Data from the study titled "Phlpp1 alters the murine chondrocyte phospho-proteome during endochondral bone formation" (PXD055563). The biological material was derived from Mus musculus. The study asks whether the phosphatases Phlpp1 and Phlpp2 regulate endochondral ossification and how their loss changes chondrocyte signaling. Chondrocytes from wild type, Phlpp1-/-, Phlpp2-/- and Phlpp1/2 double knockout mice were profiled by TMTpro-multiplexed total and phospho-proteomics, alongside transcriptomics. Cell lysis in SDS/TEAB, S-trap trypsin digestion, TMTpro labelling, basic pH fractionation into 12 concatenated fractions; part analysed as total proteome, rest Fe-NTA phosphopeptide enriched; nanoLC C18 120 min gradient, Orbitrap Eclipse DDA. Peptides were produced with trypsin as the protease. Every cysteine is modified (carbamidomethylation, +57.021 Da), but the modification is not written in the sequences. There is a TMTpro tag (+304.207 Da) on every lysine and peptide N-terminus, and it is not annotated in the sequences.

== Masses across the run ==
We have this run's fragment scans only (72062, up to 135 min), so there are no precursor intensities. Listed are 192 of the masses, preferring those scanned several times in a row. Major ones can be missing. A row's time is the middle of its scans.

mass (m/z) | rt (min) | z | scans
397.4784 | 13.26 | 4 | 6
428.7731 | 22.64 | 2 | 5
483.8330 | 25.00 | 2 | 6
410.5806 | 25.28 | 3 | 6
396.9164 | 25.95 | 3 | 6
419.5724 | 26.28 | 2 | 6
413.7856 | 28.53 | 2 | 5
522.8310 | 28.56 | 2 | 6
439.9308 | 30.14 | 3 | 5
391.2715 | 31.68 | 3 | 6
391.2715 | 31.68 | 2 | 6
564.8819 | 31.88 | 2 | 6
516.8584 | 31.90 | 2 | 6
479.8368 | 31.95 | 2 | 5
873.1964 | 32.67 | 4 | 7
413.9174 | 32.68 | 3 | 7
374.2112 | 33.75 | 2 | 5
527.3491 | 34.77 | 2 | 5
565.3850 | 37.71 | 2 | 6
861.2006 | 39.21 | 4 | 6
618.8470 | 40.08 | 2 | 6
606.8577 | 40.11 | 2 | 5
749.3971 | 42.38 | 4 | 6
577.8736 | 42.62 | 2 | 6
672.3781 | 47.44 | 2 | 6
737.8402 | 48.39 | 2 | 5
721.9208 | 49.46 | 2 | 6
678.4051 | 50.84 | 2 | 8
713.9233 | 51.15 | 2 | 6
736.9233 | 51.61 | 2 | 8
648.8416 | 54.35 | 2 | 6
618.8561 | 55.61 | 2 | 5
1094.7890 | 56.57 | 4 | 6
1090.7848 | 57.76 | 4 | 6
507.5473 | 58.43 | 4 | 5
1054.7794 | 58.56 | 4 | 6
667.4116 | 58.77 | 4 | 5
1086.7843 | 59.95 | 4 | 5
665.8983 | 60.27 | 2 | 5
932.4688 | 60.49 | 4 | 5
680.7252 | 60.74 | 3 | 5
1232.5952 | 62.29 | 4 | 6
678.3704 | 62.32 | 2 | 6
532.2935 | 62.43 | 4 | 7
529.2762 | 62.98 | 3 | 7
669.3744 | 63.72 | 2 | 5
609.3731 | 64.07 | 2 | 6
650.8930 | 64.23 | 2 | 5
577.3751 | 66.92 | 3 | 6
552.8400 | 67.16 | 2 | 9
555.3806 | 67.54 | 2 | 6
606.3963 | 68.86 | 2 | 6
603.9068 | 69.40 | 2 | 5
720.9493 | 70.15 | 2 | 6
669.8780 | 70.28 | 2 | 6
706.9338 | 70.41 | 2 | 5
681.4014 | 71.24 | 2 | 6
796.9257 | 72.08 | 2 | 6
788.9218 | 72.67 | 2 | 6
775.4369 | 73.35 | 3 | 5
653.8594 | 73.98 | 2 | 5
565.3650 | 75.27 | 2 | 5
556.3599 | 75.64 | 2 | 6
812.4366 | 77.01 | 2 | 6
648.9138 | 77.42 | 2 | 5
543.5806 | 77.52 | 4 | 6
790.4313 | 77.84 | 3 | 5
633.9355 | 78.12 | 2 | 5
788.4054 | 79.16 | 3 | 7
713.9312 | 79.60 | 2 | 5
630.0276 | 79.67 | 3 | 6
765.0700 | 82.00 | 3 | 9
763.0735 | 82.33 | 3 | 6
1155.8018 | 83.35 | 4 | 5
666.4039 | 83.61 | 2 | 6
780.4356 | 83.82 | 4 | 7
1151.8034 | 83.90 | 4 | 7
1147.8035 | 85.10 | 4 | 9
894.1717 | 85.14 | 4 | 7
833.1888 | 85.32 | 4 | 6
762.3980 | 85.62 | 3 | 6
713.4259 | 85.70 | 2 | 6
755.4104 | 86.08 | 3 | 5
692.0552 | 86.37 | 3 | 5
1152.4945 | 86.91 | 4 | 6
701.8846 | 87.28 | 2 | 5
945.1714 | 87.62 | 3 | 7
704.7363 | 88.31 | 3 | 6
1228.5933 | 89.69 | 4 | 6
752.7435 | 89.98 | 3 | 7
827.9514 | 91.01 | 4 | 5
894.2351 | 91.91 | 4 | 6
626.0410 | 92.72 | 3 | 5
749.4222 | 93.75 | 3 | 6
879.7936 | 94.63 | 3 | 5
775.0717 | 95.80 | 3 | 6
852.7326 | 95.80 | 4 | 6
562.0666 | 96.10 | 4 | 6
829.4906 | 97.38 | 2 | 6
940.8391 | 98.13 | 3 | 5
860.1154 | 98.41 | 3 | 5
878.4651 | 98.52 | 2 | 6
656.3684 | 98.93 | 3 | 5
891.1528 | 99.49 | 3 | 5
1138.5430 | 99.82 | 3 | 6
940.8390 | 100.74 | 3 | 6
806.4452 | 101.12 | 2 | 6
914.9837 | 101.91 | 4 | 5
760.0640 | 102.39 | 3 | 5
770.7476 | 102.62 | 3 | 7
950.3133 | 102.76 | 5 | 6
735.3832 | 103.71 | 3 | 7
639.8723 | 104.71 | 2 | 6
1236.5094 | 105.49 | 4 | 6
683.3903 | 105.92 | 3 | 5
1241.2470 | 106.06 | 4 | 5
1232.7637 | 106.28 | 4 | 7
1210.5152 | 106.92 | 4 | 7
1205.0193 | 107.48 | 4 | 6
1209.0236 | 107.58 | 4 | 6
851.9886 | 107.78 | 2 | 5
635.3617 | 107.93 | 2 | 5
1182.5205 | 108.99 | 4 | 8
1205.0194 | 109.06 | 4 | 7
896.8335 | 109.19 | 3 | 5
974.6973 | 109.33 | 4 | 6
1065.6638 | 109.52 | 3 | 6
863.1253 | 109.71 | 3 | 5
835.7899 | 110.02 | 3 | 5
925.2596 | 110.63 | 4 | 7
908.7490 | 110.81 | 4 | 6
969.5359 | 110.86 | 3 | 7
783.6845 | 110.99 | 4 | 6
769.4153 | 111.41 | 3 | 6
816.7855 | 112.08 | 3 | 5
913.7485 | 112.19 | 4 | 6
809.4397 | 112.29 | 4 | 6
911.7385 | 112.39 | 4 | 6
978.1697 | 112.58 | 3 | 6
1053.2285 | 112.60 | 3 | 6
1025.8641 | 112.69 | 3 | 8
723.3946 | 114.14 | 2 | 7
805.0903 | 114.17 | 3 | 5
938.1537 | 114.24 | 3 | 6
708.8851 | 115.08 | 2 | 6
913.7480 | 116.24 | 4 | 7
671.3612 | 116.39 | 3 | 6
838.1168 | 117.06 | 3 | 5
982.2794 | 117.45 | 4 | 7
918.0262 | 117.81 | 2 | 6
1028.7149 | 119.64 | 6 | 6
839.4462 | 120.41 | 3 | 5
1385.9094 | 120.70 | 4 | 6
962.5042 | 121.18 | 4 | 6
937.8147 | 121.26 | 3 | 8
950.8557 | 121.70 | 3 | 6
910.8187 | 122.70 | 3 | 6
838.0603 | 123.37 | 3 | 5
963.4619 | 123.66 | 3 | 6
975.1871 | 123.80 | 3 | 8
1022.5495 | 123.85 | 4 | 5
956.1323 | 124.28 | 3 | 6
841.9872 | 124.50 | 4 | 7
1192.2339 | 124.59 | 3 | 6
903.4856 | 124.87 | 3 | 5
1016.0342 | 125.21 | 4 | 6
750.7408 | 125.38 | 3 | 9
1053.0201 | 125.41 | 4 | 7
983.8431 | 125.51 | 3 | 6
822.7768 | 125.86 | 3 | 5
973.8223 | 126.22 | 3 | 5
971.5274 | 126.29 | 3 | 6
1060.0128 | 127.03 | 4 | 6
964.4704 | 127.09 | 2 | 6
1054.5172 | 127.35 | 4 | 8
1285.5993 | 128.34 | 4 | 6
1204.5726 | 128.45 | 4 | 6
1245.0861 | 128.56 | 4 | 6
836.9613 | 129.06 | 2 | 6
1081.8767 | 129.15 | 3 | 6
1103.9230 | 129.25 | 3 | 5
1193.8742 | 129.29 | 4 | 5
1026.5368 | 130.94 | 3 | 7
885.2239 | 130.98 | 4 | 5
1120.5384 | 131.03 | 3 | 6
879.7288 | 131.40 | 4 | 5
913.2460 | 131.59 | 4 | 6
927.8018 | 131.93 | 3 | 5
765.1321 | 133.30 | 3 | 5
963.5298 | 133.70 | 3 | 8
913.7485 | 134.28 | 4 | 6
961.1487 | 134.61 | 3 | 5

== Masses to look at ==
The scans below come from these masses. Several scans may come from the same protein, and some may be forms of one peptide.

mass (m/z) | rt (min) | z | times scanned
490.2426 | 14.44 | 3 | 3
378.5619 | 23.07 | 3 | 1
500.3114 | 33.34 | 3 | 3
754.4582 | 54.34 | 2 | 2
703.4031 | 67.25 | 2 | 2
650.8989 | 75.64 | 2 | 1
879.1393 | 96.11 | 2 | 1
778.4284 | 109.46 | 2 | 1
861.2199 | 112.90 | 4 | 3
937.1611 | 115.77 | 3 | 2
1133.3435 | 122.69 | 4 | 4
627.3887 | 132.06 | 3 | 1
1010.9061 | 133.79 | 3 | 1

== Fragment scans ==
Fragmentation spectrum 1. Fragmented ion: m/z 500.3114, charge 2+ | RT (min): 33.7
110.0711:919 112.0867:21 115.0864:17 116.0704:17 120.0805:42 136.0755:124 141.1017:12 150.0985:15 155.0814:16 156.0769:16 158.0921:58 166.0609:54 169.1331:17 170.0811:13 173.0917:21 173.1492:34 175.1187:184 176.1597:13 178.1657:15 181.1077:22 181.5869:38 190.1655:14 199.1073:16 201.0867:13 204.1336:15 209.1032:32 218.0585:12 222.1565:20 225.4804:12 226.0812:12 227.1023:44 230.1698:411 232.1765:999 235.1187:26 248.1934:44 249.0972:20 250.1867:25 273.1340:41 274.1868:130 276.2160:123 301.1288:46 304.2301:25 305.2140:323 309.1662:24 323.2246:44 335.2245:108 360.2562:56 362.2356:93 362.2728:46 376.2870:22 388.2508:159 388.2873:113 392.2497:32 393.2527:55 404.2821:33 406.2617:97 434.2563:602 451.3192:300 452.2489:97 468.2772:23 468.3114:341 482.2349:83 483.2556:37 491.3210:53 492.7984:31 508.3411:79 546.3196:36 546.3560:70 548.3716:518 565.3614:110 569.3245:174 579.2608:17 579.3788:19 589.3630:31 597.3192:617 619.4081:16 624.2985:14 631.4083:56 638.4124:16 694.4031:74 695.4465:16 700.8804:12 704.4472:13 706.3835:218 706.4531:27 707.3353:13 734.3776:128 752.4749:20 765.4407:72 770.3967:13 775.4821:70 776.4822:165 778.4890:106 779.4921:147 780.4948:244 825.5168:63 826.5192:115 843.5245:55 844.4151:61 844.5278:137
Interpretation: none found

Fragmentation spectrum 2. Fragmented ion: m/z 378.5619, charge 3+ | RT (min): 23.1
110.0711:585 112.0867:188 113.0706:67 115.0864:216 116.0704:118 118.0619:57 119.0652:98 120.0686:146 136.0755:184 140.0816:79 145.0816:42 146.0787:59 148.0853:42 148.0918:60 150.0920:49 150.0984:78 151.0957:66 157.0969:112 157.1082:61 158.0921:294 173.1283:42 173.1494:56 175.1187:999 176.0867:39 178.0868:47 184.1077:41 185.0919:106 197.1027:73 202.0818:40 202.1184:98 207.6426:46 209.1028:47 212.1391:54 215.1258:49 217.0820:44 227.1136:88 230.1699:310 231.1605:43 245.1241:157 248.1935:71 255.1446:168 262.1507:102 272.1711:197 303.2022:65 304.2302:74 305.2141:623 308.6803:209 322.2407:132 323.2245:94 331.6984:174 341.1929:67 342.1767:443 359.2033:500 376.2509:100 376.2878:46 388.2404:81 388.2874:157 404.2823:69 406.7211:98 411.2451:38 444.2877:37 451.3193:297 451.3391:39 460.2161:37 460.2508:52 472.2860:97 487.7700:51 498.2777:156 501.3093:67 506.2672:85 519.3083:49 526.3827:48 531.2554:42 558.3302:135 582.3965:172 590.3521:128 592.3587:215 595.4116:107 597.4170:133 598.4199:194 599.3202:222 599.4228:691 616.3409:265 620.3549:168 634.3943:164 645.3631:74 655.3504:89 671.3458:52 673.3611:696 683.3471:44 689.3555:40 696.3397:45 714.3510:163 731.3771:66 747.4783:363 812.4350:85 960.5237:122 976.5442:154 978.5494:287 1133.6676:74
Interpretation: RGGSLPSR
Confidence in the match: 0.99
Also possible: none
From: a variant or close relative of Basement membrane-specific heparan sulfate proteoglycan core protein (Hspg2, Q05793)
Peaks accounted for:
175.1187,y1
262.1507,y2
359.2033,y3
472.2860,y4
616.3409,y6
673.3611,y7
231.1605,b1²⁺
331.6984,b4²⁺
388.2404,b5²⁺
157.1082,y1-H2O
158.0921,y1-NH3
245.1241,y2-NH3
341.1929,y3-H2O
342.1767,y3-NH3
599.3202,y6-NH3
655.3504,y7-H2O
501.3093,b2-NH3
558.3302,b3-NH3
645.3631,b4-NH3
1133.6676,prec
202.0818,internal-GGS
112.0867,R-NH3 immonium
305.2141,tag ion

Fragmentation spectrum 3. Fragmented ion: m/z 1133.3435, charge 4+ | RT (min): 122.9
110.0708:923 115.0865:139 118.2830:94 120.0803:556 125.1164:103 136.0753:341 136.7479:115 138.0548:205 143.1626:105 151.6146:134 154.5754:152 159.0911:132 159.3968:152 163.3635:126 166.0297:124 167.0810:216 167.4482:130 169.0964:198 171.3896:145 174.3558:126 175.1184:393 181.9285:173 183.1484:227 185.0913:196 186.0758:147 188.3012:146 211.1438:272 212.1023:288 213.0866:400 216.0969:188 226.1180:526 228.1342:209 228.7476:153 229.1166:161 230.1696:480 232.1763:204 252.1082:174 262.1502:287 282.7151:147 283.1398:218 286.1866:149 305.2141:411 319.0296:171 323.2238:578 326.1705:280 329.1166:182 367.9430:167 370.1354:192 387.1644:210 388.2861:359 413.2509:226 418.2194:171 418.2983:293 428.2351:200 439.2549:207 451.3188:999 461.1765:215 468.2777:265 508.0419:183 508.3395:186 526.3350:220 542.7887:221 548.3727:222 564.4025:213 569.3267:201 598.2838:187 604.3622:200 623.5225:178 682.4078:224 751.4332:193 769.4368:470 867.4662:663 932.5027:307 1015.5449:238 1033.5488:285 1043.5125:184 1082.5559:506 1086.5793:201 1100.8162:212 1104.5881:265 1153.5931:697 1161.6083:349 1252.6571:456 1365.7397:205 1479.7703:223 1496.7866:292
Interpretation: YTLSYTAGPQGSPLLDPDIQITGNNIMLVASQPALQGPER
Confidence in the match: 0.90
Also possible: none
From: Basement membrane-specific heparan sulfate proteoglycan core protein (Hspg2, Q05793)
Peaks accounted for:
175.1184,y1
867.4662,y8
1082.5559,y10
1153.5931,y11
1252.6571,y12
1365.7397,y13
1496.7866,y14
468.2777,b1
569.3267,b2
682.4078,b3
769.4368,b4
932.5027,b5
1033.5488,b6
1104.5881,b7
1161.6083,b8
1479.7703,y14-NH3
751.4332,b4-H2O
1015.5449,b6-H2O
1086.5793,b7-H2O
226.1180,internal-AGP
283.1398,internal-GPQ
326.1705,internal-LDP
387.1644,internal-TGNN
439.2549,internal-PLLD
136.0753,Y immonium
305.2141,tag ion

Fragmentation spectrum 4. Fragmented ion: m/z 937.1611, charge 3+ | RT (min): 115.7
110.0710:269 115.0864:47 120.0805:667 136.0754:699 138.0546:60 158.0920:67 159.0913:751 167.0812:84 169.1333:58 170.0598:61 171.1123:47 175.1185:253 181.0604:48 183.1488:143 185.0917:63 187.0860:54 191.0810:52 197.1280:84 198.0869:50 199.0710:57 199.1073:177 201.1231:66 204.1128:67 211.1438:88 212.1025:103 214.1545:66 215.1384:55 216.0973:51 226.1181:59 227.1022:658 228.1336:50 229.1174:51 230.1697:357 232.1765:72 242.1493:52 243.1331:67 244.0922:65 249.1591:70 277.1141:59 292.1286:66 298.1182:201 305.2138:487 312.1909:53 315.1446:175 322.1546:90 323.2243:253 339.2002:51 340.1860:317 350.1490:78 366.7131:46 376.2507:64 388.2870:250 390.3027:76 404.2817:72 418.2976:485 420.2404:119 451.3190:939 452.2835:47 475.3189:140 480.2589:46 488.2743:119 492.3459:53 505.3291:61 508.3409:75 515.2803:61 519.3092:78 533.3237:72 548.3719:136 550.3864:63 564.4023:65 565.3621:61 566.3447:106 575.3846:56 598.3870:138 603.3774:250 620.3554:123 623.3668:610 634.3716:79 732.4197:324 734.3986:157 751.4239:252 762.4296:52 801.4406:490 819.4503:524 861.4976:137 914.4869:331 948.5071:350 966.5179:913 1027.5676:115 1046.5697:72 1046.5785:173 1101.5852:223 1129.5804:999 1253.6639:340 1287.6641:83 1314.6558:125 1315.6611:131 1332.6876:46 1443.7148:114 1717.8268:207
Interpretation: LGQESFYWQLPEIYQGDK
Confidence in the match: 0.99
Also possible: none
From: Basement membrane-specific heparan sulfate proteoglycan core protein (Hspg2, Q05793)
Peaks accounted for:
451.3190,y1
566.3447,y2
623.3668,y3
751.4239,y4
914.4869,y5
1027.5676,y6
1253.6639,y8
418.2976,b1
475.3189,b2
603.3774,b3
732.4197,b4
819.4503,b5
966.5179,b6
1129.5804,b7
1315.6611,b8
1443.7148,b9
734.3986,y4-NH3
801.4406,b5-H2O
948.5071,b6-H2O
390.3027,a1
575.3846,a3
1101.5852,a7
1287.6641,a8
183.1488,internal-LP-CO
199.1073,internal-PE-CO
211.1438,internal-LP
214.1545,internal-QL-CO
215.1384,internal-EI-CO
227.1022,internal-PE
242.1493,internal-QL
243.1331,internal-EI
292.1286,internal-YQ
315.1446,internal-WQ
322.1546,internal-YW-CO
339.2002,internal-QLP
340.1860,internal-LPE
350.1490,internal-YW
120.0805,F immonium
136.0754,Y immonium
159.0913,W immonium
305.2138,tag ion

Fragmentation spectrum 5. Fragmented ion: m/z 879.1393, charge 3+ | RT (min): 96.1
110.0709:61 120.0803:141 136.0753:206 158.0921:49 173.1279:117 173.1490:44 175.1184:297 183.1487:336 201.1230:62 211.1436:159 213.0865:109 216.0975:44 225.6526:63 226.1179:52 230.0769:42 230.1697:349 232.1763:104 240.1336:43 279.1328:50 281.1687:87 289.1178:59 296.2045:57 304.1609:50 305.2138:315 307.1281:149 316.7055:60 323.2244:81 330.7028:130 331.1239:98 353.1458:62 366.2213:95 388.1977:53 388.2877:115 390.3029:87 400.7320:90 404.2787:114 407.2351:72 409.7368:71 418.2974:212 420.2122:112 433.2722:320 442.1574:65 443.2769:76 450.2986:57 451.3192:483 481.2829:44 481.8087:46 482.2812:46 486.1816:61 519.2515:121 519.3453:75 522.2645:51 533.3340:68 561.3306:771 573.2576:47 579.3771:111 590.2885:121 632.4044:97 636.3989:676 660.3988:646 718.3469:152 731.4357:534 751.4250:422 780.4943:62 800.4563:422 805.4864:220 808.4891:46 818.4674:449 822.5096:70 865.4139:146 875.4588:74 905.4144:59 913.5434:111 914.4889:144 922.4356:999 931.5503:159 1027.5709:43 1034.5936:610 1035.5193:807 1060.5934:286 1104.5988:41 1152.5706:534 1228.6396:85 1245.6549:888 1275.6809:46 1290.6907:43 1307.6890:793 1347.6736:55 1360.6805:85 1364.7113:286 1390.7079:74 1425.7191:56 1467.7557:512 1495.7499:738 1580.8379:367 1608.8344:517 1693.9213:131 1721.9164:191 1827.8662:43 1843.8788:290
Interpretation: ITFRPDSADGMLLYN[+0.9840]GQK
Confidence in the match: 0.99
Also possible: none
From: Basement membrane-specific heparan sulfate proteoglycan core protein (Hspg2, Q05793)
Peaks accounted for:
451.3192,y1
579.3771,y2
636.3989,y3
751.4250,y4
914.4889,y5
1027.5709,y6
418.2974,b1
519.3453,b2
822.5096,b4
1034.5936,b6
1307.6890,b9
1364.7113,b10
1495.7499,b11
1608.8344,b12
1721.9164,b13
805.4864,b4-NH3
1104.5988,b7-NH3
1347.6736,b10-NH3
390.3029,a1
1467.7557,a11
1580.8379,a12
1693.9213,a13
331.1239,internal-SADG
486.1816,internal-PDSAD
120.0803,F immonium
136.0753,Y immonium
305.2138,tag ion

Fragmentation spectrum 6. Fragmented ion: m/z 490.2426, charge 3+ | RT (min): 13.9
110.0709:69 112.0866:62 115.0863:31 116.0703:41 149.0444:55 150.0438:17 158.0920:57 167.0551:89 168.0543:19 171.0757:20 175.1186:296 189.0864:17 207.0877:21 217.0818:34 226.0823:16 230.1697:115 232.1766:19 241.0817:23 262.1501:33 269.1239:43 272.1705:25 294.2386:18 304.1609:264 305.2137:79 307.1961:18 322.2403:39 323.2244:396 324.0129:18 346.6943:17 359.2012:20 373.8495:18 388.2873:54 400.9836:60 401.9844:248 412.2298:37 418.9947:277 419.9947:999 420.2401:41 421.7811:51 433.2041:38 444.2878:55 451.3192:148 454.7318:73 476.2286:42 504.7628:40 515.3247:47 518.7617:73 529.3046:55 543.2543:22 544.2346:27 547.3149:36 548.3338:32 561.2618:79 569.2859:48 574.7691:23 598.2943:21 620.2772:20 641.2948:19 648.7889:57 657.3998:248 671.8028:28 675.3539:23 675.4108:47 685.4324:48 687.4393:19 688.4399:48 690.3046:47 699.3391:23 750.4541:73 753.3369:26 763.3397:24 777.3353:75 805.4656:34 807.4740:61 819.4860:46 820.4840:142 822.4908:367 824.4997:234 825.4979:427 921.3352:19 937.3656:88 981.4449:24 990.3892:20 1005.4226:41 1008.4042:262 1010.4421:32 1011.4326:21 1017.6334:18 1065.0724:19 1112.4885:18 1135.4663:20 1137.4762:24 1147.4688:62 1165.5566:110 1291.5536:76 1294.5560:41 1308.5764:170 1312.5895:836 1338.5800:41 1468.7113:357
Interpretation: RACSEQEER
Confidence in the match: 0.99
Also possible: none
From: Syntaxin-16 (Stx16, Q8BVI5)
Peaks accounted for:
175.1186,y1
304.1609,y2
433.2041,y3
561.2618,y4
690.3046,y5
777.3353,y6
937.3656,y7
1008.4042,y8
346.6943,b3²⁺
454.7318,b5²⁺
518.7617,b6²⁺
1165.5566,b7
158.0920,y1-NH3
543.2543,y4-H2O
544.2346,y4-NH3
990.3892,y8-H2O
515.3247,b2-NH3
675.3539,b3-NH3
574.7691,b7-NH3²⁺
1468.7113,prec
112.0866,R-NH3 immonium
305.2137,tag ion

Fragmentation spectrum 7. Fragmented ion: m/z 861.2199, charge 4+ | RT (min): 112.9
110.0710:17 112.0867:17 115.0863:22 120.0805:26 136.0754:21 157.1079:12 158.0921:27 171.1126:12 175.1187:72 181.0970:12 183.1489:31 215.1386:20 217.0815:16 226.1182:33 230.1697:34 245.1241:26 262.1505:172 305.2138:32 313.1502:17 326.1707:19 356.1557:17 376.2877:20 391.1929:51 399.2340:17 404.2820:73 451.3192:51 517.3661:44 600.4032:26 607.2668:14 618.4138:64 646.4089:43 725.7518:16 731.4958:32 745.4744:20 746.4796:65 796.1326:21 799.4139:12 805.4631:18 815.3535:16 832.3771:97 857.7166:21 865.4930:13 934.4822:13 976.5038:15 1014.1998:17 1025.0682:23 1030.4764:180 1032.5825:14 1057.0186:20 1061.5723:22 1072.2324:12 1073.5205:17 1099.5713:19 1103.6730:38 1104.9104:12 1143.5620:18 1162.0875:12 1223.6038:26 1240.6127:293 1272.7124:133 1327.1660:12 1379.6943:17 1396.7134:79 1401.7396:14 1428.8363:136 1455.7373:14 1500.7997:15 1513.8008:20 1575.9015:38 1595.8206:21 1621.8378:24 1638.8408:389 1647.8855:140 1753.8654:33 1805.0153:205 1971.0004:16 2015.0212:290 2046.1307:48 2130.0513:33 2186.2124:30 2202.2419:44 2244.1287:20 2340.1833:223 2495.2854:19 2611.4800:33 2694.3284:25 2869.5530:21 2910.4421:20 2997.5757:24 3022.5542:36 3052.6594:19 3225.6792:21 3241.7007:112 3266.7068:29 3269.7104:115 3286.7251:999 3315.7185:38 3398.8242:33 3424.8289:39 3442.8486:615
Interpretation: VLTLSERPLDFLDLERPLPTPQSEESR
Confidence in the match: 0.99
Also possible: none
From: Mitochondrial fission factor (Mff, Q6PCP5)
Peaks accounted for:
175.1187,y1
262.1505,y2
391.1929,y3
607.2668,y5
832.3771,y7
1030.4764,y9
1143.5620,y10
1240.6127,y11
1396.7134,y12
1638.8408,y14
1753.8654,y15
2495.2854,y21
404.2820,b1
517.3661,b2
618.4138,b3
731.4958,b4
1103.6730,b7
1428.8363,b10
1575.9015,b11
2046.1307,b15
2202.2419,b16
157.1079,y1-H2O
158.0921,y1-NH3
245.1241,y2-NH3
815.3535,y7-NH3
1379.6943,y12-NH3
2694.3284,y23-NH3
600.4032,b3-H2O
376.2877,a1
313.1502,internal-PQS
326.1707,internal-PLD
399.2340,internal-LER
112.0867,R-NH3 immonium
120.0805,F immonium
305.2138,tag ion

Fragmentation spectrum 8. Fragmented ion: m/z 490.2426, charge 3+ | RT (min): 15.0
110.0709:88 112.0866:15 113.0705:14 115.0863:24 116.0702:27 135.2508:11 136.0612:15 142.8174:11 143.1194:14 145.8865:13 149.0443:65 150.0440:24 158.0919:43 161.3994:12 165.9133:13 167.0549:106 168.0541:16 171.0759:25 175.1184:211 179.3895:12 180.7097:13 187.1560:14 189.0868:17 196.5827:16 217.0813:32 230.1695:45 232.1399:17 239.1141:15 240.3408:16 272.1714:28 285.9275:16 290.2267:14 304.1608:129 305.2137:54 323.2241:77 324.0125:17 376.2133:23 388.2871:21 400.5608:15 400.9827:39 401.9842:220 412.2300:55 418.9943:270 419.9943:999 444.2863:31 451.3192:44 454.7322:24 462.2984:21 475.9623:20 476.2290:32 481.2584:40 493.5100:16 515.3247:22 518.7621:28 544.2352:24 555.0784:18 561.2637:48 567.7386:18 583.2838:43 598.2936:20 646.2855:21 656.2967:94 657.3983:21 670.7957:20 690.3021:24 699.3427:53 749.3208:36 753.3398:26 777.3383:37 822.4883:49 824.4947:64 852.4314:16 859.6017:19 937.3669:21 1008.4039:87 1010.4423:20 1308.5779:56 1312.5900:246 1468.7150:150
The same precursor as scan 6. Shared peaks include that scan's b6²⁺, y1, y2, y4, y5, y6, y7 and y8.
Interpretation: RACSEQEER
Confidence in the match: 0.99
Also possible: none
From: Syntaxin-16 (Stx16, Q8BVI5)
Peaks accounted for:
175.1184,y1
304.1608,y2
561.2637,y4
690.3021,y5
777.3383,y6
937.3669,y7
1008.4039,y8
454.7322,b5²⁺
518.7621,b6²⁺
583.2838,b7²⁺
158.0919,y1-NH3
544.2352,y4-NH3
515.3247,b2-NH3
1468.7150,prec
112.0866,R-NH3 immonium
305.2137,tag ion

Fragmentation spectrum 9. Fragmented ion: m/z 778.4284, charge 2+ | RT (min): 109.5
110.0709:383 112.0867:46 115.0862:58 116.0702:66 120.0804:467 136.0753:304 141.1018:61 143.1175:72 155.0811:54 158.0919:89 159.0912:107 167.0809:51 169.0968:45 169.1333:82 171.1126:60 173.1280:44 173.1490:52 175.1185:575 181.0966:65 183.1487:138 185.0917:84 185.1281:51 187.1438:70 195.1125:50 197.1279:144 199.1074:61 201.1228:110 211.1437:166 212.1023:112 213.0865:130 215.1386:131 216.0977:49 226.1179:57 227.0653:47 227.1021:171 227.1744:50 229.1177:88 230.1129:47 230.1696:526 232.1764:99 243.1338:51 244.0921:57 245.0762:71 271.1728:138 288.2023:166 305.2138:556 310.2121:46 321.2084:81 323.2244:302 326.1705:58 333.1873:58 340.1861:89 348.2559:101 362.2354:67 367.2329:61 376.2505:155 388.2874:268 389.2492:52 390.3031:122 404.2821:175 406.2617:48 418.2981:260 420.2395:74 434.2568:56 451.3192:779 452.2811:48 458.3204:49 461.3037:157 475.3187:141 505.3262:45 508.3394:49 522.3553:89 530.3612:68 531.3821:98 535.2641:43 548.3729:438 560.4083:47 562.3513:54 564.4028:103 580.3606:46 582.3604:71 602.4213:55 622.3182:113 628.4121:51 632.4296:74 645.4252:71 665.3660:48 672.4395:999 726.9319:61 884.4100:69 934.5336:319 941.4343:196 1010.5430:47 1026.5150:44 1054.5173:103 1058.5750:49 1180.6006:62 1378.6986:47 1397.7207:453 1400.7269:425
Interpretation: AMDFN[+0.9840]GILTIR
Confidence in the match: 0.99
Also possible: none
From: Basement membrane-specific heparan sulfate proteoglycan core protein (Hspg2, Q05793)
Peaks accounted for:
175.1185,y1
288.2023,y2
389.2492,y3
672.4395,y6
934.5336,y8
1180.6006,y10
376.2505,b1
622.3182,b3
884.4100,b5
941.4343,b6
1054.5173,b7
158.0919,y1-NH3
271.1728,y2-NH3
348.2559,a1
112.0867,R-NH3 immonium
120.0804,F immonium
305.2138,tag ion

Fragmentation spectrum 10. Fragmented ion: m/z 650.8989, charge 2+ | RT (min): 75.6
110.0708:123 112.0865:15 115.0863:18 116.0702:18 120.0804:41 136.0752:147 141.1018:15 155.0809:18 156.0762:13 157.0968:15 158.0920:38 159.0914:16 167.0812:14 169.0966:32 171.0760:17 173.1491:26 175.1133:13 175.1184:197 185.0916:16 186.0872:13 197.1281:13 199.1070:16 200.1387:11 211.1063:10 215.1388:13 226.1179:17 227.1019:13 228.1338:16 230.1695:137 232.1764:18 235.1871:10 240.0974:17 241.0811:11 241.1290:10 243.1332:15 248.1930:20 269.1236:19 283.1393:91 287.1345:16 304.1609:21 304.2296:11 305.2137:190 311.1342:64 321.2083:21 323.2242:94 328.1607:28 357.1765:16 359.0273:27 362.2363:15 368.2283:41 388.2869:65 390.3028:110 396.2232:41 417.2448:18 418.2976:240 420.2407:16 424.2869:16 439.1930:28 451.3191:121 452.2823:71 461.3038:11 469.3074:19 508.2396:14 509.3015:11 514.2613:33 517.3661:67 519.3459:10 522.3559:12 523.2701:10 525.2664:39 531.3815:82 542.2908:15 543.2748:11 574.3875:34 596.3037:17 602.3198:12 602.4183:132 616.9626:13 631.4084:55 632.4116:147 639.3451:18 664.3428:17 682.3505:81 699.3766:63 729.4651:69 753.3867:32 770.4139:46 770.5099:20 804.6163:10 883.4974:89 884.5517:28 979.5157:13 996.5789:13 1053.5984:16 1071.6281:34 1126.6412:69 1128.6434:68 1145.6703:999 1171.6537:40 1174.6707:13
Interpretation: IIAPANLER
Confidence in the match: 0.90
Also possible: none
Peaks accounted for:
175.1184,y1
304.1609,y2
417.2448,y3
602.3198,y5
699.3766,y6
770.4139,y7
883.4974,y8
418.2976,b1
531.3815,b2
602.4183,b3
770.5099,b5
884.5517,b6
158.0920,y1-NH3
287.1345,y2-NH3
514.2613,y4-NH3
682.3505,y6-NH3
753.3867,y7-NH3
390.3028,a1
283.1393,internal-PAN
357.1765,internal-NLE
396.2232,internal-PANL
525.2664,internal-PANLE
112.0865,R-NH3 immonium
305.2137,tag ion

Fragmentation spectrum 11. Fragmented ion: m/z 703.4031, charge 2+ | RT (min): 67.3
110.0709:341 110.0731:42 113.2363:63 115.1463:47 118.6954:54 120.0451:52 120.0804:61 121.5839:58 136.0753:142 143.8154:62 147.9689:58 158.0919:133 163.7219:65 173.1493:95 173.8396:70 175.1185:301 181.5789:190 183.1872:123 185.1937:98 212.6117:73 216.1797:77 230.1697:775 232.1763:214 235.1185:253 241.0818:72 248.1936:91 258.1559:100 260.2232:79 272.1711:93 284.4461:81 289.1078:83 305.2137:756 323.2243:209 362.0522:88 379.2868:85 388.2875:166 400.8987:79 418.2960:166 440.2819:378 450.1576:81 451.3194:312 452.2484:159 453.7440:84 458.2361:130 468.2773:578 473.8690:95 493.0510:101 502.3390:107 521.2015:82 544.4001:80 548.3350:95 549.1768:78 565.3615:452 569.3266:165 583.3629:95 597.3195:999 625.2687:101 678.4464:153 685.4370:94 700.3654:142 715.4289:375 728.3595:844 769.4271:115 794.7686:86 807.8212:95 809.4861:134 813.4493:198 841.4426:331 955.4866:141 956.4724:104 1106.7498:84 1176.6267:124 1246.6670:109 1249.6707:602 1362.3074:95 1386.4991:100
Interpretation: unidentified

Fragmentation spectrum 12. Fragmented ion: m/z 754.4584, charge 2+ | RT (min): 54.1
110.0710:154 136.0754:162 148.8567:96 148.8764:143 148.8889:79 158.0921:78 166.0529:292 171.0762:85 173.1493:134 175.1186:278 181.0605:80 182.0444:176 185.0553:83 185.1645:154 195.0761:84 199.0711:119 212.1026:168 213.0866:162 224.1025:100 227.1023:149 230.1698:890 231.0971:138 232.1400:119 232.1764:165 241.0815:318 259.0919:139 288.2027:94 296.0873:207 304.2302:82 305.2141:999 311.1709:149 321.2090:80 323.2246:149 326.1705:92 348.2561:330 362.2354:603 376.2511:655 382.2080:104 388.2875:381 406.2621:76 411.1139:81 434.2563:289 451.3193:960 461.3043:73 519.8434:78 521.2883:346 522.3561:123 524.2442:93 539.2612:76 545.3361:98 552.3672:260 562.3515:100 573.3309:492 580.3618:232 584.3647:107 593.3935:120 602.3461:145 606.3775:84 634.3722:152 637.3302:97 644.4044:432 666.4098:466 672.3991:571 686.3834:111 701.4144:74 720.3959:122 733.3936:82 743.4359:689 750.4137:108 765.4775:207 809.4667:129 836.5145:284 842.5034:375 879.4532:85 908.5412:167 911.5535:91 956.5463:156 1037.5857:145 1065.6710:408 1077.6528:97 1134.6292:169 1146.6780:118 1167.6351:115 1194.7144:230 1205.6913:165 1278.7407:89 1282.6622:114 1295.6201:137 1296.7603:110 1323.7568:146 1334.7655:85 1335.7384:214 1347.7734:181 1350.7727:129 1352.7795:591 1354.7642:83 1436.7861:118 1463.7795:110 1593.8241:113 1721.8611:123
Interpretation: GPNVAVNTK
Confidence in the match: 0.99
Also possible: none
From: Basement membrane-specific heparan sulfate proteoglycan core protein (Hspg2, Q05793)
Peaks accounted for:
451.3193,y1
552.3672,y2
666.4098,y3
765.4775,y4
836.5145,y5
1146.6780,y8
362.2354,b1
573.3309,b3
672.3991,b4
743.4359,b5
842.5034,b6
956.5463,b7
545.3361,a3
644.4044,a4
311.1709,internal-PNV
382.2080,internal-PNVA
305.2141,tag ion

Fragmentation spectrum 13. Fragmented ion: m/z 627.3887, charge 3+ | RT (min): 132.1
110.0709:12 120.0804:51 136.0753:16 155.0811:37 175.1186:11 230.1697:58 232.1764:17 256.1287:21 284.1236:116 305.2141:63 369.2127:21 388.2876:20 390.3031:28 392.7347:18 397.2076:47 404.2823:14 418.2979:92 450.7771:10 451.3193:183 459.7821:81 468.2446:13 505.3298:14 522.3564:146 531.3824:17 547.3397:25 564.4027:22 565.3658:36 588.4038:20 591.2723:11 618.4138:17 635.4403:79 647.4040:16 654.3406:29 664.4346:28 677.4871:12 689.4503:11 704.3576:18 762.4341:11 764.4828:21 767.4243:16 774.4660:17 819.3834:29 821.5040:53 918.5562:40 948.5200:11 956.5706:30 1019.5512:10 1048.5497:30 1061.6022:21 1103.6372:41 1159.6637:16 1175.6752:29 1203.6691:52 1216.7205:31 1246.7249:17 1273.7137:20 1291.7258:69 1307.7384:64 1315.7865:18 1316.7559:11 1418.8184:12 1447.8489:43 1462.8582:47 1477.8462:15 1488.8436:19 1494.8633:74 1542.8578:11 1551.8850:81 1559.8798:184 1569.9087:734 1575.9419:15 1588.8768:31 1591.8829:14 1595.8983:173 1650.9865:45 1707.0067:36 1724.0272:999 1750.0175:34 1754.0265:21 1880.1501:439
Interpretation: LFVLFGAEILK with a sodium ion in place of a proton (+21.982 Da); the site is not settled
Confidence in the match: 0.40
Also possible: none
From: Transaldolase (Taldo1, Q93092), if the peptide is right
Peaks accounted for:
451.3193,y1
564.4027,y2
677.4871,y3
956.5706,y6
1103.6372,y7
1216.7205,y8
1315.7865,y9
1462.8582,y10
418.2979,b1
565.3658,b2
664.4346,b3
1203.6691,b8
1316.7559,b9
390.3031,a1
1175.6752,a8
1880.1501,prec
120.0804,F immonium
305.2141,tag ion

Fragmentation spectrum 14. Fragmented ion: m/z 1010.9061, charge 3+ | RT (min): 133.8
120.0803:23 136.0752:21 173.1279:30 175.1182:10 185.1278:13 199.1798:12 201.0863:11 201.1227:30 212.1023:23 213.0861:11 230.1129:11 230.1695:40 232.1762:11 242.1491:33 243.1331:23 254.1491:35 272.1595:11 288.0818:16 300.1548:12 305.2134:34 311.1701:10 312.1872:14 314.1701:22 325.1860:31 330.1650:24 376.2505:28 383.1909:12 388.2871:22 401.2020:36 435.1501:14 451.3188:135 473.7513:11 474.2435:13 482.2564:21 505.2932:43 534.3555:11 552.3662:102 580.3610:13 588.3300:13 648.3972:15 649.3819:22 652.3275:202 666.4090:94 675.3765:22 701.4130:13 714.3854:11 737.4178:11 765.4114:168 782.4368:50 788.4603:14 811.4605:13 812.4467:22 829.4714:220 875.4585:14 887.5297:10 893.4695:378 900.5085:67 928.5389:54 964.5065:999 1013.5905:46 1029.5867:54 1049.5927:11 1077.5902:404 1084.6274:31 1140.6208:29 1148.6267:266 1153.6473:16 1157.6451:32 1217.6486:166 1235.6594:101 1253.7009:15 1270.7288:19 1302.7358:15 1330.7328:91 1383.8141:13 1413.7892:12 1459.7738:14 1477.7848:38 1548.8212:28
Interpretation: AEM[+15.9949]LQALASLEAVLLQTVYNTK
Confidence in the match: 0.99
Also possible: none
From: Basement membrane-specific heparan sulfate proteoglycan core protein (Hspg2, Q05793)
Peaks accounted for:
451.3188,y1
552.3662,y2
666.4090,y3
829.4714,y4
928.5389,y5
1029.5867,y6
1157.6451,y7
1270.7288,y8
1383.8141,y9
376.2505,b1
505.2932,b2
652.3275,b3
765.4114,b4
893.4695,b5
964.5065,b6
1077.5902,b7
1148.6267,b8
1235.6594,b9
1477.7848,b11
1548.8212,b12
534.3555,y2-H2O
648.3972,y3-H2O
649.3819,y3-NH3
811.4605,y4-H2O
812.4467,y4-NH3
1140.6208,y7-NH3
1253.7009,y8-NH3
588.3300,b3-CH4SO
701.4130,b4-CH4SO
875.4585,b5-H2O
900.5085,b6-CH4SO
1013.5905,b7-CH4SO
1084.6274,b8-CH4SO
1217.6486,b9-H2O
1330.7328,b10-H2O
1413.7892,b11-CH4SO
1459.7738,b11-H2O
737.4178,a4
1049.5927,a7
173.1279,internal-SL-CO
185.1278,internal-AL
201.0863,internal-EA
201.1227,internal-SL
212.1023,internal-QT-H2O
230.1129,internal-QT
242.1491,internal-LQ
243.1331,internal-LE
254.1491,internal-LAS-H2O
272.1595,internal-LAS
300.1548,internal-EAV
314.1701,internal-LEA
330.1650,internal-SLE
401.2020,internal-ASLE
136.0752,Y immonium
305.2134,tag ion
Probably mixed in: SPWLVGNELTVADVVLWSVLQQTGGSSGAAPTNVQR (4+), giving y1 175.1182, b3 675.3765, y6 714.3854, b4 788.4603, b5 887.5297

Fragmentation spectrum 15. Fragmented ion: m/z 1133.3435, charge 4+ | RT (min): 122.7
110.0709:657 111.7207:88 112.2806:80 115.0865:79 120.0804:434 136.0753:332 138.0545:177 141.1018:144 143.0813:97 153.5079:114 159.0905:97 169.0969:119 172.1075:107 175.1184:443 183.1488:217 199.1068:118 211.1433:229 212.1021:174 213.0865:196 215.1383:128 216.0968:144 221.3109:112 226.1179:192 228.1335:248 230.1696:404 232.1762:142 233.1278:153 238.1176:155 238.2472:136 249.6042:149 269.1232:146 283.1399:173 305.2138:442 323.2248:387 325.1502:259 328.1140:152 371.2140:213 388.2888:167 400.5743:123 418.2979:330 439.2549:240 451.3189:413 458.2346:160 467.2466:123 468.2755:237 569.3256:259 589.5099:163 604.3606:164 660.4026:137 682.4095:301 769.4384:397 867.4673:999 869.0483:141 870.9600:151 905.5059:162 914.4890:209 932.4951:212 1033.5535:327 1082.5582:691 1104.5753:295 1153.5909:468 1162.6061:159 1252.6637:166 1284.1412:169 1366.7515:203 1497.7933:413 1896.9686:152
The same precursor as scan 3 and at about the same time. Recurring here: that scan's b5, b6, b7, y1, y8, y10, y11 and y12.
Interpretation: YTLSYTAGPQGSPLLDPDIQITGNNIMLVASQPALQGPER
Confidence in the match: 0.90
Also possible: none
From: Basement membrane-specific heparan sulfate proteoglycan core protein (Hspg2, Q05793)
Peaks accounted for:
175.1184,y1
458.2346,y4
867.4673,y8
1082.5582,y10
1153.5909,y11
1252.6637,y12
468.2755,b1
569.3256,b2
682.4095,b3
769.4384,b4
932.4951,b5
1033.5535,b6
1104.5753,b7
914.4890,b5-H2O
226.1179,internal-AGP
283.1399,internal-GPQ
328.1140,internal-DPD
439.2549,internal-PLLD
136.0753,Y immonium
305.2138,tag ion

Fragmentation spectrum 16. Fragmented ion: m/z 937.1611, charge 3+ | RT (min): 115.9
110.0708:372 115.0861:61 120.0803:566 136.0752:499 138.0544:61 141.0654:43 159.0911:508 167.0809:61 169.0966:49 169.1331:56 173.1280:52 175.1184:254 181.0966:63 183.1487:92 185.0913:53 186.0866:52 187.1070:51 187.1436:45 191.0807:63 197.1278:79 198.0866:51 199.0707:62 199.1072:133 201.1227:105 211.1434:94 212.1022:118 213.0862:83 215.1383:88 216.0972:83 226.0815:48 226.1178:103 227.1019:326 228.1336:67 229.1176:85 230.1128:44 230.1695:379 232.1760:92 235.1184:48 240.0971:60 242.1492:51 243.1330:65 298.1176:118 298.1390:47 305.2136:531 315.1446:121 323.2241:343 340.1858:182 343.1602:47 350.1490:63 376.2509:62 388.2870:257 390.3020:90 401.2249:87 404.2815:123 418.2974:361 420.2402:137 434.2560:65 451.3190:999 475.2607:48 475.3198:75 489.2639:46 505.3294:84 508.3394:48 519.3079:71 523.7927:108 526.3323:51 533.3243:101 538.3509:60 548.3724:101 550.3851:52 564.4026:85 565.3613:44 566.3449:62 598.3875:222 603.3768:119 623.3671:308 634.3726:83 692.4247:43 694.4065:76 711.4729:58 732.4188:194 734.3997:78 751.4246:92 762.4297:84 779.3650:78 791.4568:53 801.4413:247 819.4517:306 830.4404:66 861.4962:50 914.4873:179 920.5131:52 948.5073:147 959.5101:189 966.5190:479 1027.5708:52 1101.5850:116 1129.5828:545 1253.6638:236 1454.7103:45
The same precursor as scan 4 and at about the same time. The peaks in common include scan 4's b7, y1, y2, y3, y4, y5, y6 and y8.
Interpretation: LGQESFYWQLPEIYQGDK
Confidence in the match: 0.99
Also possible: none
From: Basement membrane-specific heparan sulfate proteoglycan core protein (Hspg2, Q05793)
Peaks accounted for:
451.3190,y1
566.3449,y2
623.3671,y3
751.4246,y4
914.4873,y5
1027.5708,y6
1253.6638,y8
418.2974,b1
475.3198,b2
603.3768,b3
732.4188,b4
819.4517,b5
966.5190,b6
1129.5828,b7
734.3997,y4-NH3
801.4413,b5-H2O
948.5073,b6-H2O
390.3020,a1
791.4568,a5
1101.5850,a7
183.1487,internal-LP-CO
186.0866,internal-GQ
199.1072,internal-PE-CO
211.1434,internal-LP
215.1383,internal-EI-CO
227.1019,internal-PE
242.1492,internal-QL
243.1330,internal-EI
315.1446,internal-WQ
340.1858,internal-LPE
350.1490,internal-YW
120.0803,F immonium
136.0752,Y immonium
159.0911,W immonium
305.2136,tag ion

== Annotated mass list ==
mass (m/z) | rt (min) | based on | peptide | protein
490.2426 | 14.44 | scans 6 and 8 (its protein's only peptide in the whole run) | RACSEQEER | Stx16 (rests on one peptide)
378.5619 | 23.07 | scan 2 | RGGSLPSR | a variant or close relative of Hspg2
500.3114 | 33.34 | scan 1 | unknown | -
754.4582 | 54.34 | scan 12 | GPNVAVNTK | Hspg2
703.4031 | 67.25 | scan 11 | unknown | -
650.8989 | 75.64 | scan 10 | IIAPANLER | -
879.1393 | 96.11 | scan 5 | ITFRPDSADGMLLYN[+0.9840]GQK | Hspg2
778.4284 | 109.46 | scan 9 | AMDFN[+0.9840]GILTIR | Hspg2
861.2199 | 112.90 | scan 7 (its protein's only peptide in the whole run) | VLTLSERPLDFLDLERPLPTPQSEESR | Mff (rests on one peptide)
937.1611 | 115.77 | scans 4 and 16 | LGQESFYWQLPEIYQGDK | Hspg2
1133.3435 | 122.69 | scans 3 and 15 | YTLSYTAGPQGSPLLDPDIQITGNNIMLVASQPALQGPER | Hspg2
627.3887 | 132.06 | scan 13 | LFVLFGAEILK and a sodium ion in place of a proton (+21.982 Da), position not fixed by the fragments (only a guess) | Taldo1, if the peptide is right
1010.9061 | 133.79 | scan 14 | AEM[+15.9949]LQALASLEAVLLQTVYNTK | Hspg2

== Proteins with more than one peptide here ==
- Scans 2, 3, 4, 5, 9, 12, 14, 15 and 16: 7 peptides of Basement membrane-specific heparan sulfate proteoglycan core protein (Hspg2, Q05793) or of its close relatives.